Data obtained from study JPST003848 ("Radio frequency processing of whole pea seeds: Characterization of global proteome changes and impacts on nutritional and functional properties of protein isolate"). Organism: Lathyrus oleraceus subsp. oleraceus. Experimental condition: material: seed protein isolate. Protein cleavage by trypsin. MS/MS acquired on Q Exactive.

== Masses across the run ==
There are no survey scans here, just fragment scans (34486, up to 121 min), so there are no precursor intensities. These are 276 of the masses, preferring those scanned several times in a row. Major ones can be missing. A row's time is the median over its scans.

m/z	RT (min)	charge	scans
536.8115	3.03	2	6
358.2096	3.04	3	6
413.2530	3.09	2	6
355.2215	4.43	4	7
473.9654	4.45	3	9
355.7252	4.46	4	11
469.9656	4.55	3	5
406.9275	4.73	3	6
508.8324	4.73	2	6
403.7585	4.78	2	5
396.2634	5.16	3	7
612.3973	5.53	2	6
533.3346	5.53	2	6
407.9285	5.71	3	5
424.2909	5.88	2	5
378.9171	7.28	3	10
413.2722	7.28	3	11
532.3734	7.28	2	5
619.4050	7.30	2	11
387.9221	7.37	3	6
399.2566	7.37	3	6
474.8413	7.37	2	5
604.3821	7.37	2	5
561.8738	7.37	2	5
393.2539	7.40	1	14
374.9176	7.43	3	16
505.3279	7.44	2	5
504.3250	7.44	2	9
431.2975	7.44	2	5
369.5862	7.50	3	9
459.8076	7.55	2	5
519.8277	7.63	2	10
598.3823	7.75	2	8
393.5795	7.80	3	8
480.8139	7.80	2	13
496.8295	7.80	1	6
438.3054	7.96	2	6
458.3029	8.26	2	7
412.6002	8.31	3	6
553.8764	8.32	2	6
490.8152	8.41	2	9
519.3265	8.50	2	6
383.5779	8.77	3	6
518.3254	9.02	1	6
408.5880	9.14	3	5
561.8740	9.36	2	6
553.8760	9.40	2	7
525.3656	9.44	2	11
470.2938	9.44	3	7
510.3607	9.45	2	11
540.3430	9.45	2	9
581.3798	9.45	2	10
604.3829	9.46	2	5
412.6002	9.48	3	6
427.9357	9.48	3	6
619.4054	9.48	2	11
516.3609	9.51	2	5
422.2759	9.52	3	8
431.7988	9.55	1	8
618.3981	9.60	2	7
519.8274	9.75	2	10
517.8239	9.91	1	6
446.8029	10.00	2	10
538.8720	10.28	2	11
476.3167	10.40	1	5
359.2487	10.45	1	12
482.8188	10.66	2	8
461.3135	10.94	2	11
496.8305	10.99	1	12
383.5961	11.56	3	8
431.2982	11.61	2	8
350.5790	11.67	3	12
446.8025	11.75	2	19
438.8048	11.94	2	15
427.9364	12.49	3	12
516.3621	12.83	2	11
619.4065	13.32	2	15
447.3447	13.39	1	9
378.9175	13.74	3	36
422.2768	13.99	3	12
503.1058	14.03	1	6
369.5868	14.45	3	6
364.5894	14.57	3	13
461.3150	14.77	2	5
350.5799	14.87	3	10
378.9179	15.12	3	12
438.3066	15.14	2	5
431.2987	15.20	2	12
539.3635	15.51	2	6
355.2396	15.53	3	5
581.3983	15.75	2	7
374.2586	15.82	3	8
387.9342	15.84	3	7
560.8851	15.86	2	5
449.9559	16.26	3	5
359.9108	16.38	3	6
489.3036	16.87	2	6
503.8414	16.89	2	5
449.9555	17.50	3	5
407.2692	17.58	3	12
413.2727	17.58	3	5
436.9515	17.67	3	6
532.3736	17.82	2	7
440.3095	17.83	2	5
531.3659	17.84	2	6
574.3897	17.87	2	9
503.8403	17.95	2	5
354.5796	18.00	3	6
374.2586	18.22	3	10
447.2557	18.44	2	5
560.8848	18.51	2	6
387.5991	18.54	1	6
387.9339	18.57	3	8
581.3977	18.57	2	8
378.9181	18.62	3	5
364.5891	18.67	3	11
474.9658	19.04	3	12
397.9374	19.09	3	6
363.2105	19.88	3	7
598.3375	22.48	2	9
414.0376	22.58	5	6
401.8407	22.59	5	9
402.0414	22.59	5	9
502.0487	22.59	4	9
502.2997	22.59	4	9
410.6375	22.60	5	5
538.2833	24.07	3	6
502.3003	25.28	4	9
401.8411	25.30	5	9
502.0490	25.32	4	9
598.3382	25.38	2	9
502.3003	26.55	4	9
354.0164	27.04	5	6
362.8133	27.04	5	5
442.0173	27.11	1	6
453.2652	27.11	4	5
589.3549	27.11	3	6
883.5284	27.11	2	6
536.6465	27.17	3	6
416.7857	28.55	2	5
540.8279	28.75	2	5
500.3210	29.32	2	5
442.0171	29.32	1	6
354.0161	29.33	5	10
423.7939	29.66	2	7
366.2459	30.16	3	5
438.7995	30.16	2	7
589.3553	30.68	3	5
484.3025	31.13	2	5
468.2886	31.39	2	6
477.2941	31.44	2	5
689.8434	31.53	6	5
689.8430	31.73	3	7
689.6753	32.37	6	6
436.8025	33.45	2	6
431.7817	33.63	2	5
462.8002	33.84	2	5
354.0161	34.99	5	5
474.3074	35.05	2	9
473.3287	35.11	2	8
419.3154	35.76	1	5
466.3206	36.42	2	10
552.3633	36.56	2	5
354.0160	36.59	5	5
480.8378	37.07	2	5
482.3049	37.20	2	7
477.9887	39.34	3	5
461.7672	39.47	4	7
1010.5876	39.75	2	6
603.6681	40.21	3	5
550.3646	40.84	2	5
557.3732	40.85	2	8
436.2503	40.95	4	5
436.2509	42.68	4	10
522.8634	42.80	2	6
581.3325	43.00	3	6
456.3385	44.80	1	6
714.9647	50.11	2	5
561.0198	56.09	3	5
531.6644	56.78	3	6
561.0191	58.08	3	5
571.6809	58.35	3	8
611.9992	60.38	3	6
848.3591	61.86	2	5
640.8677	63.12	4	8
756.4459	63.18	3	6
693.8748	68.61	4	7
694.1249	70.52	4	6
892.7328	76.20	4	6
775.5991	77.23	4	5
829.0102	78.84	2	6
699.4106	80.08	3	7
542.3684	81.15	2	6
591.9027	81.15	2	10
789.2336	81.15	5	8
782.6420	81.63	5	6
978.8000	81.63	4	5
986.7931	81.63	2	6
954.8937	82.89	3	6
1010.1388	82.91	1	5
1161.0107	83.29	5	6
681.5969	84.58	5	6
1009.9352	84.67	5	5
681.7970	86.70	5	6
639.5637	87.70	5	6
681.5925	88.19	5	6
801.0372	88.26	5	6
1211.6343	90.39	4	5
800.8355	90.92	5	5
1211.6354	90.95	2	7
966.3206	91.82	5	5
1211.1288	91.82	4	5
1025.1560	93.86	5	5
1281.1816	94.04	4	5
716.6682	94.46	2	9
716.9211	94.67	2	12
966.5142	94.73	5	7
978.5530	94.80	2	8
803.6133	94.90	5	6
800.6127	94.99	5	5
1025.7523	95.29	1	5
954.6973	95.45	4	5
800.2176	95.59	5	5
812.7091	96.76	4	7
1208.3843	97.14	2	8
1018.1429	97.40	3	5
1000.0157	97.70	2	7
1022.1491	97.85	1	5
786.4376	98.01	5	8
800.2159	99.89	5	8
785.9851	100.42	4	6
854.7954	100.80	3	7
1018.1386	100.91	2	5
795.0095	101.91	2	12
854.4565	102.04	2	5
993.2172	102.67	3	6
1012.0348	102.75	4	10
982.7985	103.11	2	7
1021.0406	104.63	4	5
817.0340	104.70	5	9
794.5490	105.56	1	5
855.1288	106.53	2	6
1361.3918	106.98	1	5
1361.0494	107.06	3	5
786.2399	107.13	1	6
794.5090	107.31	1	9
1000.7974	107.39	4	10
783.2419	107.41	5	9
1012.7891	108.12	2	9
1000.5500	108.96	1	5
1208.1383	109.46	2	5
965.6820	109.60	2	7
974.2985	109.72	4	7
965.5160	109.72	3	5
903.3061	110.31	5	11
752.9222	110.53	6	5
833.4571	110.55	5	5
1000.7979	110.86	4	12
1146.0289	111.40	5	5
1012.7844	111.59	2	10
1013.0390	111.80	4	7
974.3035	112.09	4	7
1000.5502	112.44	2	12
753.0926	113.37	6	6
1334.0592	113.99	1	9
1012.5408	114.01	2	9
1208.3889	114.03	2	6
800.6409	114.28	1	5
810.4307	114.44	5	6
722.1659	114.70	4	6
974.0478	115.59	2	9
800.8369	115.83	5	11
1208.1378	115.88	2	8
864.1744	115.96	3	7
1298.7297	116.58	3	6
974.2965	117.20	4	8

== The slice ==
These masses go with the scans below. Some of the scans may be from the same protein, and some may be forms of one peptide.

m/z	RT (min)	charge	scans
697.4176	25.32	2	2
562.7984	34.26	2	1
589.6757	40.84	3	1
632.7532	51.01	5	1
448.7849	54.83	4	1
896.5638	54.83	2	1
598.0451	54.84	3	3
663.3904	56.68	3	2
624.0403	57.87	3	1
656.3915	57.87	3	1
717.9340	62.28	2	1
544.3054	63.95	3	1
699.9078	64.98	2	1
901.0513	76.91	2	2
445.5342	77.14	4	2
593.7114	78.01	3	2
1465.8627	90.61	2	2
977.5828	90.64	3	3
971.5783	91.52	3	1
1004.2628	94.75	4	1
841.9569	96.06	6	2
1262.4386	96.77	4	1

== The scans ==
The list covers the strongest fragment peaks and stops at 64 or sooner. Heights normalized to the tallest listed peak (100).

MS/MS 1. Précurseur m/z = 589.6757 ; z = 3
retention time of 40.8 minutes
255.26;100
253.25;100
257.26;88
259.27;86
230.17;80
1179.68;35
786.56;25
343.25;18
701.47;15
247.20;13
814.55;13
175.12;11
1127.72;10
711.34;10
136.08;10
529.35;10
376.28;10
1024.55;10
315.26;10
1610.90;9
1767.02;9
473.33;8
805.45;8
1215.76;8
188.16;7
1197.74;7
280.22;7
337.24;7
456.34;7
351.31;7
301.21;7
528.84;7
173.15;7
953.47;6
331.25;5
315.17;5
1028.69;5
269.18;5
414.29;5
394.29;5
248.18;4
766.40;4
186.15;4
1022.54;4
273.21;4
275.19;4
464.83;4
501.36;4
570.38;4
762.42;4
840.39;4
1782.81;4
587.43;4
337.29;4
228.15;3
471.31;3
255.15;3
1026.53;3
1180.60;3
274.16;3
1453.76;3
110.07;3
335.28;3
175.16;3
Rank 1: [TMT6plex]-K[TMT6plex]NILEASYNTR (confidence 0.85); else anything else (confidence 0.15)
From: Convicilin (cvc, Q9M3X6)
Interpreted peaks: 175.12 y1, 711.34 y6, 840.39 y7, 953.47 y8, 1180.60 y10, 587.43 b1, 701.47 b2, 814.55 b3, 528.84 b5++, 1127.72 b6, 786.56 a3, 1767.02 precursor, 136.08 immonium Y, 230.17 intact tag

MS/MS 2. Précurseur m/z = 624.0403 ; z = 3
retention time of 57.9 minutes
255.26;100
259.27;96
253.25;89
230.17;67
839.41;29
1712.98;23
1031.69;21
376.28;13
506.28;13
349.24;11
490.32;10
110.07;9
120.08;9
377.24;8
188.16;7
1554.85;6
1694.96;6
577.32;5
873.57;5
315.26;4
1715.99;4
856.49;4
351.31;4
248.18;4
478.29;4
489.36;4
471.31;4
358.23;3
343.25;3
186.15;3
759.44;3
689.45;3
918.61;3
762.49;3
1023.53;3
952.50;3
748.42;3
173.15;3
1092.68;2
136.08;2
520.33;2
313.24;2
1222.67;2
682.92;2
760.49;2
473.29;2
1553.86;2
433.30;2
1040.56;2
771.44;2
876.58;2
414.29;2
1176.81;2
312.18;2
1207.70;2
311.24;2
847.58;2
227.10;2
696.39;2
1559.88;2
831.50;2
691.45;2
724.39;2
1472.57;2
Rank 1: [TMT6plex]-FEAFDLAK[TMT6plex]NK[TMT6plex] (confidence 0.99)
From: Convicilin (cvc, Q9M3X6)
Interpreted peaks: 376.28 y1, 490.32 y2, 847.58 y3, 918.61 y4, 1031.69 y5, 682.92 y8++, 377.24 b1, 506.28 b2, 577.32 b3, 724.39 b4, 839.41 b5, 952.50 b6, 1023.53 b7, 473.29 y2-NH3, 349.24 a1, 478.29 a2, 696.39 a4, 120.08 immonium F, 230.17 intact tag

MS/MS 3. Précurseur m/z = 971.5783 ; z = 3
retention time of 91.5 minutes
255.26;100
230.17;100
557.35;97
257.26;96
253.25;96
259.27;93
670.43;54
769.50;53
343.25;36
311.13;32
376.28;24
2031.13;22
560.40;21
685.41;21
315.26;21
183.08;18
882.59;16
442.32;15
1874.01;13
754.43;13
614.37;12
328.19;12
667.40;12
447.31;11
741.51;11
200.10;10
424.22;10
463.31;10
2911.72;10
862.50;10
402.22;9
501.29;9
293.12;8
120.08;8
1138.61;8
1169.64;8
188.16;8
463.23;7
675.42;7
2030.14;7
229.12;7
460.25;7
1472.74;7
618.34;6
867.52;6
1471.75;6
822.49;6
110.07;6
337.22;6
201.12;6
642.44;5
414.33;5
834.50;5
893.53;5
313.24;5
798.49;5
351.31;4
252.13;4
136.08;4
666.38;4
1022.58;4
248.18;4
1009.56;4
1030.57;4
Rank 1: [TMT6plex]-LVDLVIPVN[Ammonia-loss]GPGK[TMT6plex]FEAFDLAK[TMT6plex] (confidence 0.70); else anything else (confidence 0.30)
From: Convicilin (cvc, Q9M3X6), if the peptide is right
Interpreted peaks: 376.28 y1, 447.31 y2, 560.40 y3, 675.42 y4, 822.49 y5, 893.53 y6, 1022.58 y7, 1169.64 y8, 2031.13 y15, 343.25 b1, 442.32 b2, 557.35 b3, 670.43 b4, 769.50 b5, 882.59 b6, 315.26 a1, 414.33 a2, 642.44 a4, 741.51 a5, 328.19 int(VDL), 120.08 immonium F, 230.17 intact tag

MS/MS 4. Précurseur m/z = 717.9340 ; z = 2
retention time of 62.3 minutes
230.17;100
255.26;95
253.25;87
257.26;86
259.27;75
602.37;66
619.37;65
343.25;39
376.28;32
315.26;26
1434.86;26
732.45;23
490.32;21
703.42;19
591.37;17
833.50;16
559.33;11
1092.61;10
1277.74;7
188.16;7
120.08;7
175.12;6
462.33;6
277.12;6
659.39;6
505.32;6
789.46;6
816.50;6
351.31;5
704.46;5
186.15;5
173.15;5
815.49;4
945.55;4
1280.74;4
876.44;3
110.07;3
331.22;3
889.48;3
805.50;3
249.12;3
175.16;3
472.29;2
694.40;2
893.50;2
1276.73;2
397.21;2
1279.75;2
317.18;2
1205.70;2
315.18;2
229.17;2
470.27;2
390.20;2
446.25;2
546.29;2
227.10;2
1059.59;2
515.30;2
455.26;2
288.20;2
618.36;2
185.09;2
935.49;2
Rank 1: [TMT6plex]-LFEITPEK[TMT6plex] (confidence 0.99)
From: Convicilin (cvc, Q9M3X6)
Interpreted peaks: 376.28 y1, 505.32 y2, 602.37 y3, 703.42 y4, 816.50 y5, 945.55 y6, 1092.61 y7, 343.25 b1, 490.32 b2, 619.37 b3, 732.45 b4, 833.50 b5, 1059.59 b7, 815.49 b5-H2O, 315.26 a1, 462.33 a2, 591.37 a3, 805.50 a5, 1434.86 precursor, 390.20 int(FEI), 120.08 immonium F, 230.17 intact tag

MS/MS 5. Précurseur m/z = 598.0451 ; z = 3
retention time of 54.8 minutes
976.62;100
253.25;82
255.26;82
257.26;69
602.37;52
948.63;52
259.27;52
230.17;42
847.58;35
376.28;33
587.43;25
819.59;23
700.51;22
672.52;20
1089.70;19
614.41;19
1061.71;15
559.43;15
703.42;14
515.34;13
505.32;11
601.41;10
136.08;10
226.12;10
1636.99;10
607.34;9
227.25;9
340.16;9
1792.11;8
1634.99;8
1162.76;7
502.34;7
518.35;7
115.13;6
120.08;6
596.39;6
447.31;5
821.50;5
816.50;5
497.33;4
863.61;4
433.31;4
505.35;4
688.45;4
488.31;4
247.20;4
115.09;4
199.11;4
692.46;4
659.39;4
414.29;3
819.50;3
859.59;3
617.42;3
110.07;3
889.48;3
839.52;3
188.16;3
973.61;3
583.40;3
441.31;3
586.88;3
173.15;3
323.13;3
Compared with scan 4, this peptide measures about 357.26 Da heavier. The peaks in common include scan 4's y1, y2, y3, y4 and y5. Shifted by that mass: scan 4's b1 to 700.51 (b2 here), b2 to 847.58 (b3 here), b3 to 976.62 (b4 here), b4 to 1089.70 (b5 here).
Rank 1: [TMT6plex]-K[TMT6plex]LFEITPEK[TMT6plex] (confidence 0.99)
From: Convicilin (cvc, Q9M3X6)
Interpreted peaks: 376.28 y1, 505.32 y2, 602.37 y3, 703.42 y4, 816.50 y5, 587.43 b1, 700.51 b2, 847.58 b3, 976.62 b4, 1089.70 b5, 586.88 b6-H2O++, 559.43 a1, 672.52 a2, 819.59 a3, 948.63 a4, 1061.71 a5, 1792.11 precursor, 120.08 immonium F, 230.17 intact tag

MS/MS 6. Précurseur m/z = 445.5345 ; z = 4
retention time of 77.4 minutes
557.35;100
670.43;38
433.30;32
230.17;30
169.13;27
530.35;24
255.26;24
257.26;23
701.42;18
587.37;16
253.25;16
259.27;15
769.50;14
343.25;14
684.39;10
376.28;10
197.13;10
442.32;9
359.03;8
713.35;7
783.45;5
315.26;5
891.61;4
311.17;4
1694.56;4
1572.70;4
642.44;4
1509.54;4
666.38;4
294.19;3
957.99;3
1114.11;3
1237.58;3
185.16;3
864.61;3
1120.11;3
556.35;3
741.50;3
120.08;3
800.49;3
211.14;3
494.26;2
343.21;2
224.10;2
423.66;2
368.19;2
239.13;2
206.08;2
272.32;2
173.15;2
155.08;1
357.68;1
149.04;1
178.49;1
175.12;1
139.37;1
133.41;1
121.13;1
Rank 1: [TMT6plex]-LVDLVIPVNGPGK[TMT6plex] (confidence 0.99)
From: Convicilin (cvc, Q9M3X6)
Interpreted peaks: 376.28 y1, 433.30 y2, 530.35 y3, 587.37 y4, 294.19 y4++, 701.42 y5, 800.49 y6, 343.25 b1, 442.32 b2, 557.35 b3, 670.43 b4, 769.50 b5, 684.39 y5-NH3, 783.45 y6-NH3, 315.26 a1, 642.44 a4, 155.08 int(GP), 169.13 int(PV-CO), 197.13 int(PV), 211.14 int(IP), 311.17 int(PVN), 368.19 int(PVNG), 230.17 intact tag

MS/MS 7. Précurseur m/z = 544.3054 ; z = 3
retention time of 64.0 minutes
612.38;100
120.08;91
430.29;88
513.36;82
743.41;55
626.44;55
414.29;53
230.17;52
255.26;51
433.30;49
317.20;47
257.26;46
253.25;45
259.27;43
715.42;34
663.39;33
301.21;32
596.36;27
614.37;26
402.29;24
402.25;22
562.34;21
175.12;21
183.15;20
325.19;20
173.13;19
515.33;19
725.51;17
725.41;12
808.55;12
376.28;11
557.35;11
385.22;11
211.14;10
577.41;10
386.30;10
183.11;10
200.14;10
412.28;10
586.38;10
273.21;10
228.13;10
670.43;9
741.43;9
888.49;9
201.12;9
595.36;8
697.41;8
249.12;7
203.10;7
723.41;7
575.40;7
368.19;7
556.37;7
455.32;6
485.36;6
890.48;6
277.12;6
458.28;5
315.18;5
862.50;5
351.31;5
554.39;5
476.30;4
Rank 1: [TMT6plex]-SLPSEFEPINLR (confidence 0.99)
From: Convicilin (cvc, Q9M3X6)
Interpreted peaks: 175.12 y1, 402.25 y3, 515.33 y4, 612.38 y5, 741.43 y6, 888.49 y7, 317.20 b1, 430.29 b2, 614.37 b4, 743.41 b5, 890.48 b6, 385.22 y3-NH3, 595.36 y5-NH3, 723.41 y6-H2O, 412.28 b2-H2O, 596.36 b4-H2O, 725.41 b5-H2O, 402.29 a2, 586.38 a4, 715.42 a5, 325.19 int(PIN), 120.08 immonium F, 230.17 intact tag

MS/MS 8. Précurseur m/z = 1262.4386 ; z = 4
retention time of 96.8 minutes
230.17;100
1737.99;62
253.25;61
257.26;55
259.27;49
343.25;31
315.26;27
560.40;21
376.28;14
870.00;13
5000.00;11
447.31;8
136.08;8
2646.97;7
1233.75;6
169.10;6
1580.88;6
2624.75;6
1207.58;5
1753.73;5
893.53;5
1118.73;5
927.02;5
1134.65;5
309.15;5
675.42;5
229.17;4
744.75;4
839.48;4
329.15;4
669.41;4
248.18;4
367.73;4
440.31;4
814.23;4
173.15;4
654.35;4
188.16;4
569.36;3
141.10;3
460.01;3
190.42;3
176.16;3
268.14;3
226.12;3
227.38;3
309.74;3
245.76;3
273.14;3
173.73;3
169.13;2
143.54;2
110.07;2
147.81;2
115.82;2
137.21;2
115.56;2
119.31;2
Rank 1: [TMT6plex]-LPAGTTSYLVNQDDEEDLRLVDLVIPVNGPGK[TMT6plex]FEAFDLAK[TMT6plex] (confidence 0.60); else anything else (confidence 0.40)
From: Convicilin (cvc, Q9M3X6), if the peptide is right
Interpreted peaks: 376.28 y1, 447.31 y2, 560.40 y3, 675.42 y4, 893.53 y6, 1737.99 y12, 343.25 b1, 440.31 b2, 669.41 b5, 839.48 b7-H2O, 315.26 a1, 226.12 int(PAG), 569.36 int(GPGK[TMT6plex]), 136.08 immonium Y, 230.17 intact tag

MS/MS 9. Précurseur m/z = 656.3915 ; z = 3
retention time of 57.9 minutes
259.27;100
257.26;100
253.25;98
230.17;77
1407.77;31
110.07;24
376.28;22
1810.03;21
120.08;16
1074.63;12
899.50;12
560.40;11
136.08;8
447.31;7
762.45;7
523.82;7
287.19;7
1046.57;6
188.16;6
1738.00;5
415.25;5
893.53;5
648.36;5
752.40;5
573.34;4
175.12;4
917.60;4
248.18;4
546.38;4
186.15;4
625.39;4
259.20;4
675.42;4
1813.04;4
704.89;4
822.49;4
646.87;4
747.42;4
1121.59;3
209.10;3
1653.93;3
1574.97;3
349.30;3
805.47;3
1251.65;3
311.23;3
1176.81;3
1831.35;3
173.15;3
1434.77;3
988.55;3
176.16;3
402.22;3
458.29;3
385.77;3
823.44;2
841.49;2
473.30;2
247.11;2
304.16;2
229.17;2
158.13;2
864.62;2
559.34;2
Rank 1: [TMT6plex]-GPGK[TMT6plex]FEAFDLAK[TMT6plex] (confidence 0.99)
From: Convicilin (cvc, Q9M3X6)
Interpreted peaks: 376.28 y1, 447.31 y2, 560.40 y3, 675.42 y4, 822.49 y5, 893.53 y6, 287.19 b1, 473.30 b5++, 1074.63 b6, 573.34 b7++, 646.87 b8++, 1407.77 b9, 805.47 y5-NH3, 259.20 a1, 120.08 immonium F, 230.17 intact tag

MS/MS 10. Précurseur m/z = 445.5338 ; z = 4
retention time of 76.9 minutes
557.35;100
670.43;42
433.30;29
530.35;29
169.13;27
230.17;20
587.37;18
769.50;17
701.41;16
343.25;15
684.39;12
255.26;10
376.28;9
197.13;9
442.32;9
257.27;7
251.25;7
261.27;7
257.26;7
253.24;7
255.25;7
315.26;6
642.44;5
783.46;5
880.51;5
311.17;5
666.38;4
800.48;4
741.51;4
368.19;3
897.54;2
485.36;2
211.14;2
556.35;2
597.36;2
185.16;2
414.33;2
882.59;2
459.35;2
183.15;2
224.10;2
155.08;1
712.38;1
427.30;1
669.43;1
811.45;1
Same precursor as scan 6 and at about the same time. Recurring here: scan 6's b4, b5, y1, y2, y3, y4, y5 and y6.
Rank 1: [TMT6plex]-LVDLVIPVNGPGK[TMT6plex] (confidence 0.99)
From: Convicilin (cvc, Q9M3X6)
Interpreted peaks: 376.28 y1, 433.30 y2, 530.35 y3, 587.37 y4, 701.41 y5, 800.48 y6, 897.54 y7, 343.25 b1, 442.32 b2, 557.35 b3, 670.43 b4, 769.50 b5, 882.59 b6, 684.39 y5-NH3, 783.46 y6-NH3, 880.51 y7-NH3, 315.26 a1, 414.33 a2, 642.44 a4, 741.51 a5, 155.08 int(GP), 169.13 int(PV-CO), 183.15 int(IP-CO), 197.13 int(PV), 211.14 int(IP), 311.17 int(PVN), 368.19 int(PVNG), 230.17 intact tag

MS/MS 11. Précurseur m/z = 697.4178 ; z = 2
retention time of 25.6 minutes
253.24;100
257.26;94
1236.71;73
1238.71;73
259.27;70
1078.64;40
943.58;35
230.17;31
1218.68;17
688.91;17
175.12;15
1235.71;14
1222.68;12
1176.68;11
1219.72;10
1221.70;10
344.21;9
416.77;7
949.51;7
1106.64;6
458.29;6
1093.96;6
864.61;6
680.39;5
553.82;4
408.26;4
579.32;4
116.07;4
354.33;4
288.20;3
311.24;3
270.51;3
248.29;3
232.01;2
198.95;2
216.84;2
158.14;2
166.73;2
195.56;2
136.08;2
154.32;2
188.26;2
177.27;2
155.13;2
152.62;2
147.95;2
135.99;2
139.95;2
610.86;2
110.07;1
Rank 1: [TMT6plex]-NK[TMT6plex]NQYLR (confidence 0.90)
From: Convicilin (cvc, Q9M3X6) (or a close relative)
Interpreted peaks: 175.12 y1, 288.20 y2, 579.32 y4, 344.21 b1, 943.58 b4, 1106.64 b5, 553.82 b5++, 1219.72 b6, 1078.64 a5, 688.91 precursor-NH3++, 136.08 immonium Y, 230.17 intact tag

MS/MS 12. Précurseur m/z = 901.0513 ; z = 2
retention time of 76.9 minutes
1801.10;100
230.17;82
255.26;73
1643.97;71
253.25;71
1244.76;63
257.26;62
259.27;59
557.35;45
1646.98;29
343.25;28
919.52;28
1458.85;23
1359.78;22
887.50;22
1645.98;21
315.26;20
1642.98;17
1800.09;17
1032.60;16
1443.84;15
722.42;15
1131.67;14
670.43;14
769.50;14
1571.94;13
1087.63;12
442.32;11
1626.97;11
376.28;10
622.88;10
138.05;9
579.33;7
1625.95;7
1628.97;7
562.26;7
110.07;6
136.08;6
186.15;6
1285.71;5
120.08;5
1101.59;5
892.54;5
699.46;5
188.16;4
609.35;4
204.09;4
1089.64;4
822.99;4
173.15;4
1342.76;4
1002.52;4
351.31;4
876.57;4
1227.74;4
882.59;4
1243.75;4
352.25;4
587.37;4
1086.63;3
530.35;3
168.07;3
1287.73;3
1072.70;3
Rank 1: no confident match

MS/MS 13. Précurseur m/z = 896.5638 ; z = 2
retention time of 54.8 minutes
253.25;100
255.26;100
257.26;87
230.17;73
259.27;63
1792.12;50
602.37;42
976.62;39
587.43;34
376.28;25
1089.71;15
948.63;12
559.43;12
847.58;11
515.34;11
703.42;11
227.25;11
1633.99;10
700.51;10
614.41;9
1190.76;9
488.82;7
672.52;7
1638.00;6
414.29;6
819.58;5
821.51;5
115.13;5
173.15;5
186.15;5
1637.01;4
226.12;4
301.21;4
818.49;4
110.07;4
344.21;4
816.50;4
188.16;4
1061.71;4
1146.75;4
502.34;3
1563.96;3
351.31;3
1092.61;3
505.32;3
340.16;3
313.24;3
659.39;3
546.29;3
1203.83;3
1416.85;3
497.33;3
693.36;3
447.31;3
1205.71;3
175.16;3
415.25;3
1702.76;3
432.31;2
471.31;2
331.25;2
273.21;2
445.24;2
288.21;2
Same neutral mass as scan 5, at another charge and at about the same time. Recurring here: that scan's b3, b4, b5, y1, y2, y3, y4 and y5.
Rank 1: [TMT6plex]-K[TMT6plex]LFEITPEK[TMT6plex] (confidence 0.99)
From: Convicilin (cvc, Q9M3X6)
Interpreted peaks: 376.28 y1, 505.32 y2, 602.37 y3, 703.42 y4, 816.50 y5, 1092.61 y7, 1205.71 y8, 587.43 b1, 700.51 b2, 847.58 b3, 976.62 b4, 488.82 b4++, 1089.71 b5, 1190.76 b6, 1416.85 b8, 559.43 a1, 672.52 a2, 819.58 a3, 948.63 a4, 1061.71 a5, 1792.12 precursor, 230.17 intact tag

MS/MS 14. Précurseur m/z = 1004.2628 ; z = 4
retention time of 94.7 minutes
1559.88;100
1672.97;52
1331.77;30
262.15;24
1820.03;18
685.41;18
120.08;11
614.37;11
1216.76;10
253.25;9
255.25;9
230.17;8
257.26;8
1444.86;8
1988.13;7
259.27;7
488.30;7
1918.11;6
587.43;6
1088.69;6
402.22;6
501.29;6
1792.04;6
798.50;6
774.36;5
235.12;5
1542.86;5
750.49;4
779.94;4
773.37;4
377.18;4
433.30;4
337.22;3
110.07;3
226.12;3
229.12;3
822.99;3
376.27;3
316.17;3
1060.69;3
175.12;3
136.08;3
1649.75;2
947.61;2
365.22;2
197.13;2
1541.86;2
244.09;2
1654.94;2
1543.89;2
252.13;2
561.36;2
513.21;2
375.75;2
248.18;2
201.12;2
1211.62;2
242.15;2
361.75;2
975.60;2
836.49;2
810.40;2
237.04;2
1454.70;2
Rank 1: [+229.1629]-K[+229.1629]YPQLQDLDLFVSC[+45.9877]VEINEGALM[+15.9949]LPHYN[+0.9840]SR (confidence 0.85); else anything else (confidence 0.15)
From: Convicilin (cvc, Q9M3X6)
Interpreted peaks: 175.12 y1, 262.15 y2, 377.18 y3, 774.36 y6, 587.43 b1, 750.49 b2, 375.75 b2++, 975.60 b4, 488.30 b4++, 1088.69 b5, 1331.77 b7, 1444.86 b8, 1559.88 b9, 1672.97 b10, 1820.03 b11, 1211.62 y11-CH4SO, 1454.70 y13-CH4SO, 1542.86 b9-NH3, 1654.94 b10-H2O, 1988.13 b13-H2O, 947.61 a4, 1060.69 a5, 1792.04 a11, 201.12 int(DL-CO), 226.12 int(PQ), 229.12 int(DL), 235.12 int(PH), 237.04 int(SC[+45.9877]), 242.15 int(QL), 244.09 int(QD), 513.21 int(PHYN[+0.9840]), 110.07 immonium H, 120.08 immonium F, 136.08 immonium Y, 230.17 intact tag

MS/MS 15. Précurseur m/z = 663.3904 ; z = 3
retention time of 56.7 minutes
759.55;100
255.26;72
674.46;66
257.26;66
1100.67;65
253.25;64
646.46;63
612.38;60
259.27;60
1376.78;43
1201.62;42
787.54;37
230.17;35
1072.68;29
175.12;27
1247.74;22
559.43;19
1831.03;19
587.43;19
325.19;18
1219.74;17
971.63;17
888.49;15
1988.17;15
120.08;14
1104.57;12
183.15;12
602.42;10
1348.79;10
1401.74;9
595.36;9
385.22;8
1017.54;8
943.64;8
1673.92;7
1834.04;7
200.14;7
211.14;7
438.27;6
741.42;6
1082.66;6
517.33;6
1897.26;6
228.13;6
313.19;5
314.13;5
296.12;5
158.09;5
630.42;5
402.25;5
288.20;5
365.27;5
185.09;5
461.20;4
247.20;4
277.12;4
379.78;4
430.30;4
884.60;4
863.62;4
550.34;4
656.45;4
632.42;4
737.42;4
Relative to scan 7, the neutral mass is about 357.26 Da heavier. Recurring here: scan 7's y1, y3, y5, y6 and y7. Shifted by that mass: that scan's b1 to 674.46 (b2 here), b2 to 787.54 (b3 here), b4 to 971.63 (b5 here), b5 to 1100.67 (b6 here), b6 to 1247.74 (b7 here).
Rank 1: [TMT6plex]-K[TMT6plex]SLPSEFEPINLR (confidence 0.99)
From: Convicilin (cvc, Q9M3X6)
Interpreted peaks: 175.12 y1, 288.20 y2, 402.25 y3, 612.38 y5, 741.42 y6, 888.49 y7, 1017.54 y8, 1104.57 y9, 1201.62 y10, 1401.74 y12, 587.43 b1, 674.46 b2, 787.54 b3, 884.60 b4, 971.63 b5, 1100.67 b6, 1247.74 b7, 1376.78 b8, 737.42 b9++, 158.09 y1-NH3, 385.22 y3-NH3, 595.36 y5-NH3, 656.45 b2-H2O, 1082.66 b6-H2O, 559.43 a1, 646.46 a2, 759.55 a3, 943.64 a5, 1072.68 a6, 1219.74 a7, 1348.79 a8, 1988.17 precursor, 183.15 int(LP-CO), 185.09 int(PS), 200.14 int(IN-CO), 211.14 int(LP), 228.13 int(IN), 277.12 int(EF), 296.12 int(PSE-H2O), 314.13 int(PSE), 325.19 int(PIN), 438.27 int(PINL), 461.20 int(PSEF), 120.08 immonium F, 230.17 intact tag

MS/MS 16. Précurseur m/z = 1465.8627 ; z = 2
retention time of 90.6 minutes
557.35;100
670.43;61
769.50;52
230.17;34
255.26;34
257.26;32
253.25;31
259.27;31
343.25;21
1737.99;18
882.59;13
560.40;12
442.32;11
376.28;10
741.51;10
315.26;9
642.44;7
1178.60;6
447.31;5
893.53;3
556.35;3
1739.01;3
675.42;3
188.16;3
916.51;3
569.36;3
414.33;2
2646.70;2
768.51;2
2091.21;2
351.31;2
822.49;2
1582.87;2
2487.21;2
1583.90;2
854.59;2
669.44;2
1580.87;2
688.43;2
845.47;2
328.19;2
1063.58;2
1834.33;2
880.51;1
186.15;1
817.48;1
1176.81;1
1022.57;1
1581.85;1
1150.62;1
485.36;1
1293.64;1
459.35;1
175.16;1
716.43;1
Against scan 9, the neutral mass is about 963.56 Da heavier. The peaks in common include scan 9's y1, y2, y3, y4, y5 and y6.
Rank 1: [TMT6plex]-LVDLVIPVN[Deamidated]GPGK[TMT6plex]FEAFDLAK[TMT6plex] (confidence 0.90)
From: Convicilin (cvc, Q9M3X6)
Interpreted peaks: 376.28 y1, 447.31 y2, 560.40 y3, 675.42 y4, 822.49 y5, 893.53 y6, 1022.57 y7, 1737.99 y12, 343.25 b1, 442.32 b2, 557.35 b3, 670.43 b4, 769.50 b5, 882.59 b6, 2091.21 b16-H2O, 315.26 a1, 414.33 a2, 642.44 a4, 741.51 a5, 854.59 a6, 328.19 int(VDL), 569.36 int(GPGK[TMT6plex]), 230.17 intact tag

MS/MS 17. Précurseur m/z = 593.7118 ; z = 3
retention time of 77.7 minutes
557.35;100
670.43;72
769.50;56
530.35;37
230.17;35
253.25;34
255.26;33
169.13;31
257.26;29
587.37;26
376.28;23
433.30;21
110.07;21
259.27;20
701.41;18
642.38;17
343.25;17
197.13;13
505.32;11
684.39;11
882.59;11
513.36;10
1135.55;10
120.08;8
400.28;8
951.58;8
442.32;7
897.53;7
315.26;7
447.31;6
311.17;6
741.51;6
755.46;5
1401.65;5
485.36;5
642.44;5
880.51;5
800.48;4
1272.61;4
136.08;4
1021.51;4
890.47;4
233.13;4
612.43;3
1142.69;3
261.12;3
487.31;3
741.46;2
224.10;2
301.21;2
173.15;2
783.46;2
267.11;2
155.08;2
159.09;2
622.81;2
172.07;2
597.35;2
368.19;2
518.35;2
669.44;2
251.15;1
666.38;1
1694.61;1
The same neutral mass as scan 6, at another charge and at about the same time. Recurring here: scan 6's b4, b5, y1, y2, y3, y4, y5 and y6.
Rank 1: [TMT6plex]-LVDLVIPVNGPGK[TMT6plex] (confidence 0.99)
From: Convicilin (cvc, Q9M3X6)
Interpreted peaks: 376.28 y1, 433.30 y2, 530.35 y3, 587.37 y4, 701.41 y5, 800.48 y6, 897.53 y7, 343.25 b1, 442.32 b2, 557.35 b3, 670.43 b4, 769.50 b5, 882.59 b6, 684.39 y5-NH3, 783.46 y6-NH3, 880.51 y7-NH3, 315.26 a1, 642.44 a4, 741.51 a5, 155.08 int(GP), 169.13 int(PV-CO), 172.07 int(NG), 197.13 int(PV), 311.17 int(PVN), 368.19 int(PVNG), 230.17 intact tag

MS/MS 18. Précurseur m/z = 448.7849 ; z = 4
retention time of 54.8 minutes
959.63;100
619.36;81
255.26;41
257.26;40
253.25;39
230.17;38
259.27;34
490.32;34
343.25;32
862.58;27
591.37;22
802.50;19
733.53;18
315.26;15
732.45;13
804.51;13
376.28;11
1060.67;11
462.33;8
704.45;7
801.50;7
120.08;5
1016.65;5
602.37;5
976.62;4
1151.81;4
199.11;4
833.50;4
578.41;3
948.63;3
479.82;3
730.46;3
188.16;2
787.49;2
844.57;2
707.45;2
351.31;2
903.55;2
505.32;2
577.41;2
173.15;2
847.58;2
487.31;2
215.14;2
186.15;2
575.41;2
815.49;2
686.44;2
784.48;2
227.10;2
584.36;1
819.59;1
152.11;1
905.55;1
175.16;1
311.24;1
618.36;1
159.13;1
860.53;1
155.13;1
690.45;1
Against scan 4, the neutral mass is about 357.26 Da heavier. The peaks in common include scan 4's b1, b2, b3, b4, b5 and y1. Shifted by that mass: that scan's y2 to 862.58 (y3 here), y3 to 959.63 (y4 here), y4 to 1060.67 (y5 here).
Rank 1: [TMT6plex]-LFEITPEK[TMT6plex]K[TMT6plex] (confidence 0.99)
From: Convicilin (cvc, Q9M3X6)
Interpreted peaks: 376.28 y1, 733.53 y2, 862.58 y3, 959.63 y4, 1060.67 y5, 343.25 b1, 490.32 b2, 619.36 b3, 732.45 b4, 833.50 b5, 844.57 y3-H2O, 815.49 b5-H2O, 315.26 a1, 462.33 a2, 591.37 a3, 704.45 a4, 199.11 int(TP), 215.14 int(IT), 227.10 int(PE), 487.31 int(EK[TMT6plex]), 584.36 int(PEK[TMT6plex]), 120.08 immonium F, 230.17 intact tag

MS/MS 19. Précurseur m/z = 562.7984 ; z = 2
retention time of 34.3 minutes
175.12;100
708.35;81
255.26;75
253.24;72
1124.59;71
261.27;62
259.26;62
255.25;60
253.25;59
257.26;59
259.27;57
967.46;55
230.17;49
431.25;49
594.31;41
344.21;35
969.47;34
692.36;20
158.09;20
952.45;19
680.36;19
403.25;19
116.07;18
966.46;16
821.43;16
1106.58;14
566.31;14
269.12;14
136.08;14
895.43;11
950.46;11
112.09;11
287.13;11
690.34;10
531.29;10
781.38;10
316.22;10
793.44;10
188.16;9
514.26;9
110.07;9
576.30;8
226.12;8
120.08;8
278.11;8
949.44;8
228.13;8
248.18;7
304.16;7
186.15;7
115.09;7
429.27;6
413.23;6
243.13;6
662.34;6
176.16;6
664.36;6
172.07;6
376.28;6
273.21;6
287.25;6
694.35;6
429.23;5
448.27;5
Rank 1: [TMT6plex]-NSYNLER (confidence 0.99)
From: Convicilin (cvc, Q9M3X6) (or a close relative)
Interpreted peaks: 175.12 y1, 304.16 y2, 531.29 y4, 694.35 y5, 781.38 y6, 344.21 b1, 431.25 b2, 594.31 b3, 708.35 b4, 821.43 b5, 158.09 y1-NH3, 287.13 y2-NH3, 514.26 y4-NH3, 413.23 b2-H2O, 576.30 b3-H2O, 690.34 b4-H2O, 316.22 a1, 403.25 a2, 566.31 a3, 680.36 a4, 793.44 a5, 1124.59 precursor, 112.09 immonium R-NH3, 136.08 immonium Y, 230.17 intact tag

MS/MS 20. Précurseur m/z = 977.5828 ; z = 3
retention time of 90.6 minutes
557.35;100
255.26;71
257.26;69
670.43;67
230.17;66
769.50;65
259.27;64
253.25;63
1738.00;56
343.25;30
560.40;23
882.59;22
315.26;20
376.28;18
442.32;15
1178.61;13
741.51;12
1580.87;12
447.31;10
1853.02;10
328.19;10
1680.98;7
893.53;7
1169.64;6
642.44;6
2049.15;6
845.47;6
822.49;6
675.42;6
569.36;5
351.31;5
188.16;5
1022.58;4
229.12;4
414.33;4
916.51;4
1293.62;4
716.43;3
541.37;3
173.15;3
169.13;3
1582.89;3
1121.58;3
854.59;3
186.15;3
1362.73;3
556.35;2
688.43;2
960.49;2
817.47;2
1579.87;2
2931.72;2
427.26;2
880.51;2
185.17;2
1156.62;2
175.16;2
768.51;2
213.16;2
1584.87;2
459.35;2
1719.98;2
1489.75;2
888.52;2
Same neutral mass as scan 16, in a different charge state and at about the same time. The peaks in common include that scan's y1, y2, y3, y4, y5, y6, y7 and y12.
Rank 1: [TMT6plex]-LVDLVIPVN[Deamidated]GPGK[TMT6plex]FEAFDLAK[TMT6plex] (confidence 0.98)
From: Convicilin (cvc, Q9M3X6)
Interpreted peaks: 376.28 y1, 447.31 y2, 560.40 y3, 675.42 y4, 822.49 y5, 893.53 y6, 1022.58 y7, 1169.64 y8, 1680.98 y11, 1738.00 y12, 1853.02 y13, 2049.15 y15, 343.25 b1, 442.32 b2, 557.35 b3, 670.43 b4, 769.50 b5, 882.59 b6, 1719.98 y12-H2O, 315.26 a1, 414.33 a2, 642.44 a4, 741.51 a5, 854.59 a6, 185.17 int(LV-CO), 213.16 int(LV), 229.12 int(DL), 328.19 int(VDL), 427.26 int(VDLV), 569.36 int(GPGK[TMT6plex]), 230.17 intact tag

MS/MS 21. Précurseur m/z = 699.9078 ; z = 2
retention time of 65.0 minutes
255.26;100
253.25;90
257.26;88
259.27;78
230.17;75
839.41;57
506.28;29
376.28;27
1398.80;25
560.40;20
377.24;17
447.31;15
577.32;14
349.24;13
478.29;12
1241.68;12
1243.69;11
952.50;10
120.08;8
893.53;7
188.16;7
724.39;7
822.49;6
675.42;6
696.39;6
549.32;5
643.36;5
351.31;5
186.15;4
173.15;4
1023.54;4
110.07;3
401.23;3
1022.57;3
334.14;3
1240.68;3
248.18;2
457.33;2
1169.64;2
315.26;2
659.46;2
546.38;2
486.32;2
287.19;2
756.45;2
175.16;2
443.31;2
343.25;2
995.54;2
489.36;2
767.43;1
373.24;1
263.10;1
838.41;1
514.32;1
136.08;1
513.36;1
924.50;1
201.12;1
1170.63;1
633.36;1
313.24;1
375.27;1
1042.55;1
Compared with scan 2, the neutral mass is about 471.30 Da lighter. The peaks in common include that scan's b1, b2, b3, b4, b5, b6, b7 and y1. Shifted by that mass: scan 2's y4 to 447.31 (y2 here), y5 to 560.40 (y3 here).
Rank 1: [TMT6plex]-FEAFDLAK[TMT6plex] (confidence 0.99)
From: Convicilin (cvc, Q9M3X6)
Interpreted peaks: 376.28 y1, 447.31 y2, 560.40 y3, 675.42 y4, 822.49 y5, 893.53 y6, 1022.57 y7, 377.24 b1, 506.28 b2, 577.32 b3, 724.39 b4, 839.41 b5, 952.50 b6, 1023.54 b7, 349.24 a1, 478.29 a2, 549.32 a3, 696.39 a4, 924.50 a6, 995.54 a7, 1398.80 precursor, 334.14 int(AFD), 120.08 immonium F, 230.17 intact tag

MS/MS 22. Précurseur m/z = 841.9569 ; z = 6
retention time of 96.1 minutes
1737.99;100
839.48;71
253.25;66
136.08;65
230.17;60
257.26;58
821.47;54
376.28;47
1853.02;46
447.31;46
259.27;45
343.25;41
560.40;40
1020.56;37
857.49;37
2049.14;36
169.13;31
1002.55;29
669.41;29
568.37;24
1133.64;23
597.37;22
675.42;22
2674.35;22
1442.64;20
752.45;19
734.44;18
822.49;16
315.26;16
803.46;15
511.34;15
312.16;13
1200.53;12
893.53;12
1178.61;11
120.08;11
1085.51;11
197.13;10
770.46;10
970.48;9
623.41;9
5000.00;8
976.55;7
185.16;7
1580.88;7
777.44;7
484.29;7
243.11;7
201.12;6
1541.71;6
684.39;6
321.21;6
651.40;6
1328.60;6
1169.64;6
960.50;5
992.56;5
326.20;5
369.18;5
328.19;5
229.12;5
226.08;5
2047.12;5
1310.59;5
Against scan 9, this peptide measures about 3079.55 Da heavier. The peaks in common include that scan's y1, y2, y3, y4, y5 and y6.
Rank 1: [TMT6plex]-LPAGTTSYLVNQDDEEDLRLVDLVIPVNGPGK[TMT6plex]FEAFDLAK[TMT6plex] (confidence 0.90)
From: Convicilin (cvc, Q9M3X6)
Interpreted peaks: 376.28 y1, 447.31 y2, 560.40 y3, 675.42 y4, 822.49 y5, 893.53 y6, 1169.64 y8, 1737.99 y12, 343.25 b1, 511.34 b3, 568.37 b4, 669.41 b5, 770.46 b6, 857.49 b7, 1020.56 b8, 1133.64 b9, 2674.35 b22, 651.40 b5-H2O, 752.45 b6-H2O, 839.48 b7-H2O, 1002.55 b8-H2O, 315.26 a1, 992.56 a8, 169.13 int(PV-CO), 197.13 int(PV), 201.12 int(DL-CO), 229.12 int(DL), 243.11 int(NQ), 328.19 int(LVD), 484.29 int(RLVD), 120.08 immonium F, 136.08 immonium Y, 230.17 intact tag

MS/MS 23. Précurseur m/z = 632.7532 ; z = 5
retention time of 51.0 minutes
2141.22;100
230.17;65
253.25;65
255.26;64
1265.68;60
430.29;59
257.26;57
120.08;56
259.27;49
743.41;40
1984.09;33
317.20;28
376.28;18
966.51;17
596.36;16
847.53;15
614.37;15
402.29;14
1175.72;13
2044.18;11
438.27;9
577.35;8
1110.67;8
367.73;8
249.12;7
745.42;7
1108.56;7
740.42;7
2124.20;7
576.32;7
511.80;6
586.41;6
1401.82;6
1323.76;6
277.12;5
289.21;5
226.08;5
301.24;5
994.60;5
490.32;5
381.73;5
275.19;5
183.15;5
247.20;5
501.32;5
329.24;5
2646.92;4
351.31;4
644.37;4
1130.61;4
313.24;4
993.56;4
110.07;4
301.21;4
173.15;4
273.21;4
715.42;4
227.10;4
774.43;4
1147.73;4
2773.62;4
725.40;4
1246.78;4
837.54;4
Compared with scan 7, this peptide measures about 1528.84 Da heavier. Shared peaks include scan 7's b1, b2, b4 and b5. Moved by the same mass: that scan's y4 to 2044.18 (y13 here), y5 to 2141.22 (y14 here).
Rank 1: [TMT6plex]-SLPSEFEPINLRSHK[TMT6plex]PEYSNK[TMT6plex] (confidence 0.99)
From: Convicilin (cvc, Q9M3X6)
Interpreted peaks: 376.28 y1, 490.32 y2, 577.35 y3, 740.42 y4, 966.51 y6, 1323.76 y7, 774.43 y9++, 644.37 y12+++, 2044.18 y13, 2141.22 y14, 317.20 b1, 430.29 b2, 614.37 b4, 743.41 b5, 2124.20 y14-NH3, 596.36 b4-H2O, 725.40 b5-H2O, 289.21 a1, 402.29 a2, 715.42 a5, 227.10 int(EP), 249.12 int(EF-CO), 277.12 int(EF), 438.27 int(PINL), 110.07 immonium H, 120.08 immonium F, 230.17 intact tag

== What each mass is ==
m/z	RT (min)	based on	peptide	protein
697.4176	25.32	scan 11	[TMT6plex]-NK[TMT6plex]NQYLR	cvc (or a close relative)
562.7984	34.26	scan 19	[TMT6plex]-NSYNLER	cvc (or a close relative)
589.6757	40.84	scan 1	[TMT6plex]-K[TMT6plex]NILEASYNTR	cvc
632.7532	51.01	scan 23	[TMT6plex]-SLPSEFEPINLRSHK[TMT6plex]PEYSNK[TMT6plex]	cvc
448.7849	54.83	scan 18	[TMT6plex]-LFEITPEK[TMT6plex]K[TMT6plex]	cvc
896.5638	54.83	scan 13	[TMT6plex]-K[TMT6plex]LFEITPEK[TMT6plex]	cvc
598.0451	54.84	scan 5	[TMT6plex]-K[TMT6plex]LFEITPEK[TMT6plex]	cvc
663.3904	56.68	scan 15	[TMT6plex]-K[TMT6plex]SLPSEFEPINLR	cvc
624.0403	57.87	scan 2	[TMT6plex]-FEAFDLAK[TMT6plex]NK[TMT6plex]	cvc
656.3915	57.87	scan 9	[TMT6plex]-GPGK[TMT6plex]FEAFDLAK[TMT6plex]	cvc
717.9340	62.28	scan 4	[TMT6plex]-LFEITPEK[TMT6plex]	cvc
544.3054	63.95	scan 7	[TMT6plex]-SLPSEFEPINLR	cvc
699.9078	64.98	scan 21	[TMT6plex]-FEAFDLAK[TMT6plex]	cvc
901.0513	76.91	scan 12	unknown	-
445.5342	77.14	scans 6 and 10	[TMT6plex]-LVDLVIPVNGPGK[TMT6plex]	cvc
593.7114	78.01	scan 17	[TMT6plex]-LVDLVIPVNGPGK[TMT6plex]	cvc
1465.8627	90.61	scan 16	[TMT6plex]-LVDLVIPVN[Deamidated]GPGK[TMT6plex]FEAFDLAK[TMT6plex]	cvc
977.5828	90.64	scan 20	[TMT6plex]-LVDLVIPVN[Deamidated]GPGK[TMT6plex]FEAFDLAK[TMT6plex]	cvc
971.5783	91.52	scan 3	[TMT6plex]-LVDLVIPVN[Ammonia-loss]GPGK[TMT6plex]FEAFDLAK[TMT6plex] (uncertain)	cvc, if the peptide is right
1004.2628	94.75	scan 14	[+229.1629]-K[+229.1629]YPQLQDLDLFVSC[+45.9877]VEINEGALM[+15.9949]LPHYN[+0.9840]SR	cvc
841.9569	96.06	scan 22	[TMT6plex]-LPAGTTSYLVNQDDEEDLRLVDLVIPVNGPGK[TMT6plex]FEAFDLAK[TMT6plex]	cvc
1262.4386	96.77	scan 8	[TMT6plex]-LPAGTTSYLVNQDDEEDLRLVDLVIPVNGPGK[TMT6plex]FEAFDLAK[TMT6plex] (uncertain)	cvc, if the peptide is right

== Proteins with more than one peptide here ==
- Scans 1, 2, 4, 5, 6, 7, 9, 10, 11, 13, 14, 15, 16, 17, 18, 19, 20, 21, 22 and 23: 16 peptides of Convicilin (cvc, Q9M3X6). These scans cover residues 282-288, 294-340, 344-354, 403-424 and 427-465 of its 613 residues. 2 of the peptides could also come from a close relative. Scans 3 and 8 may belong here too.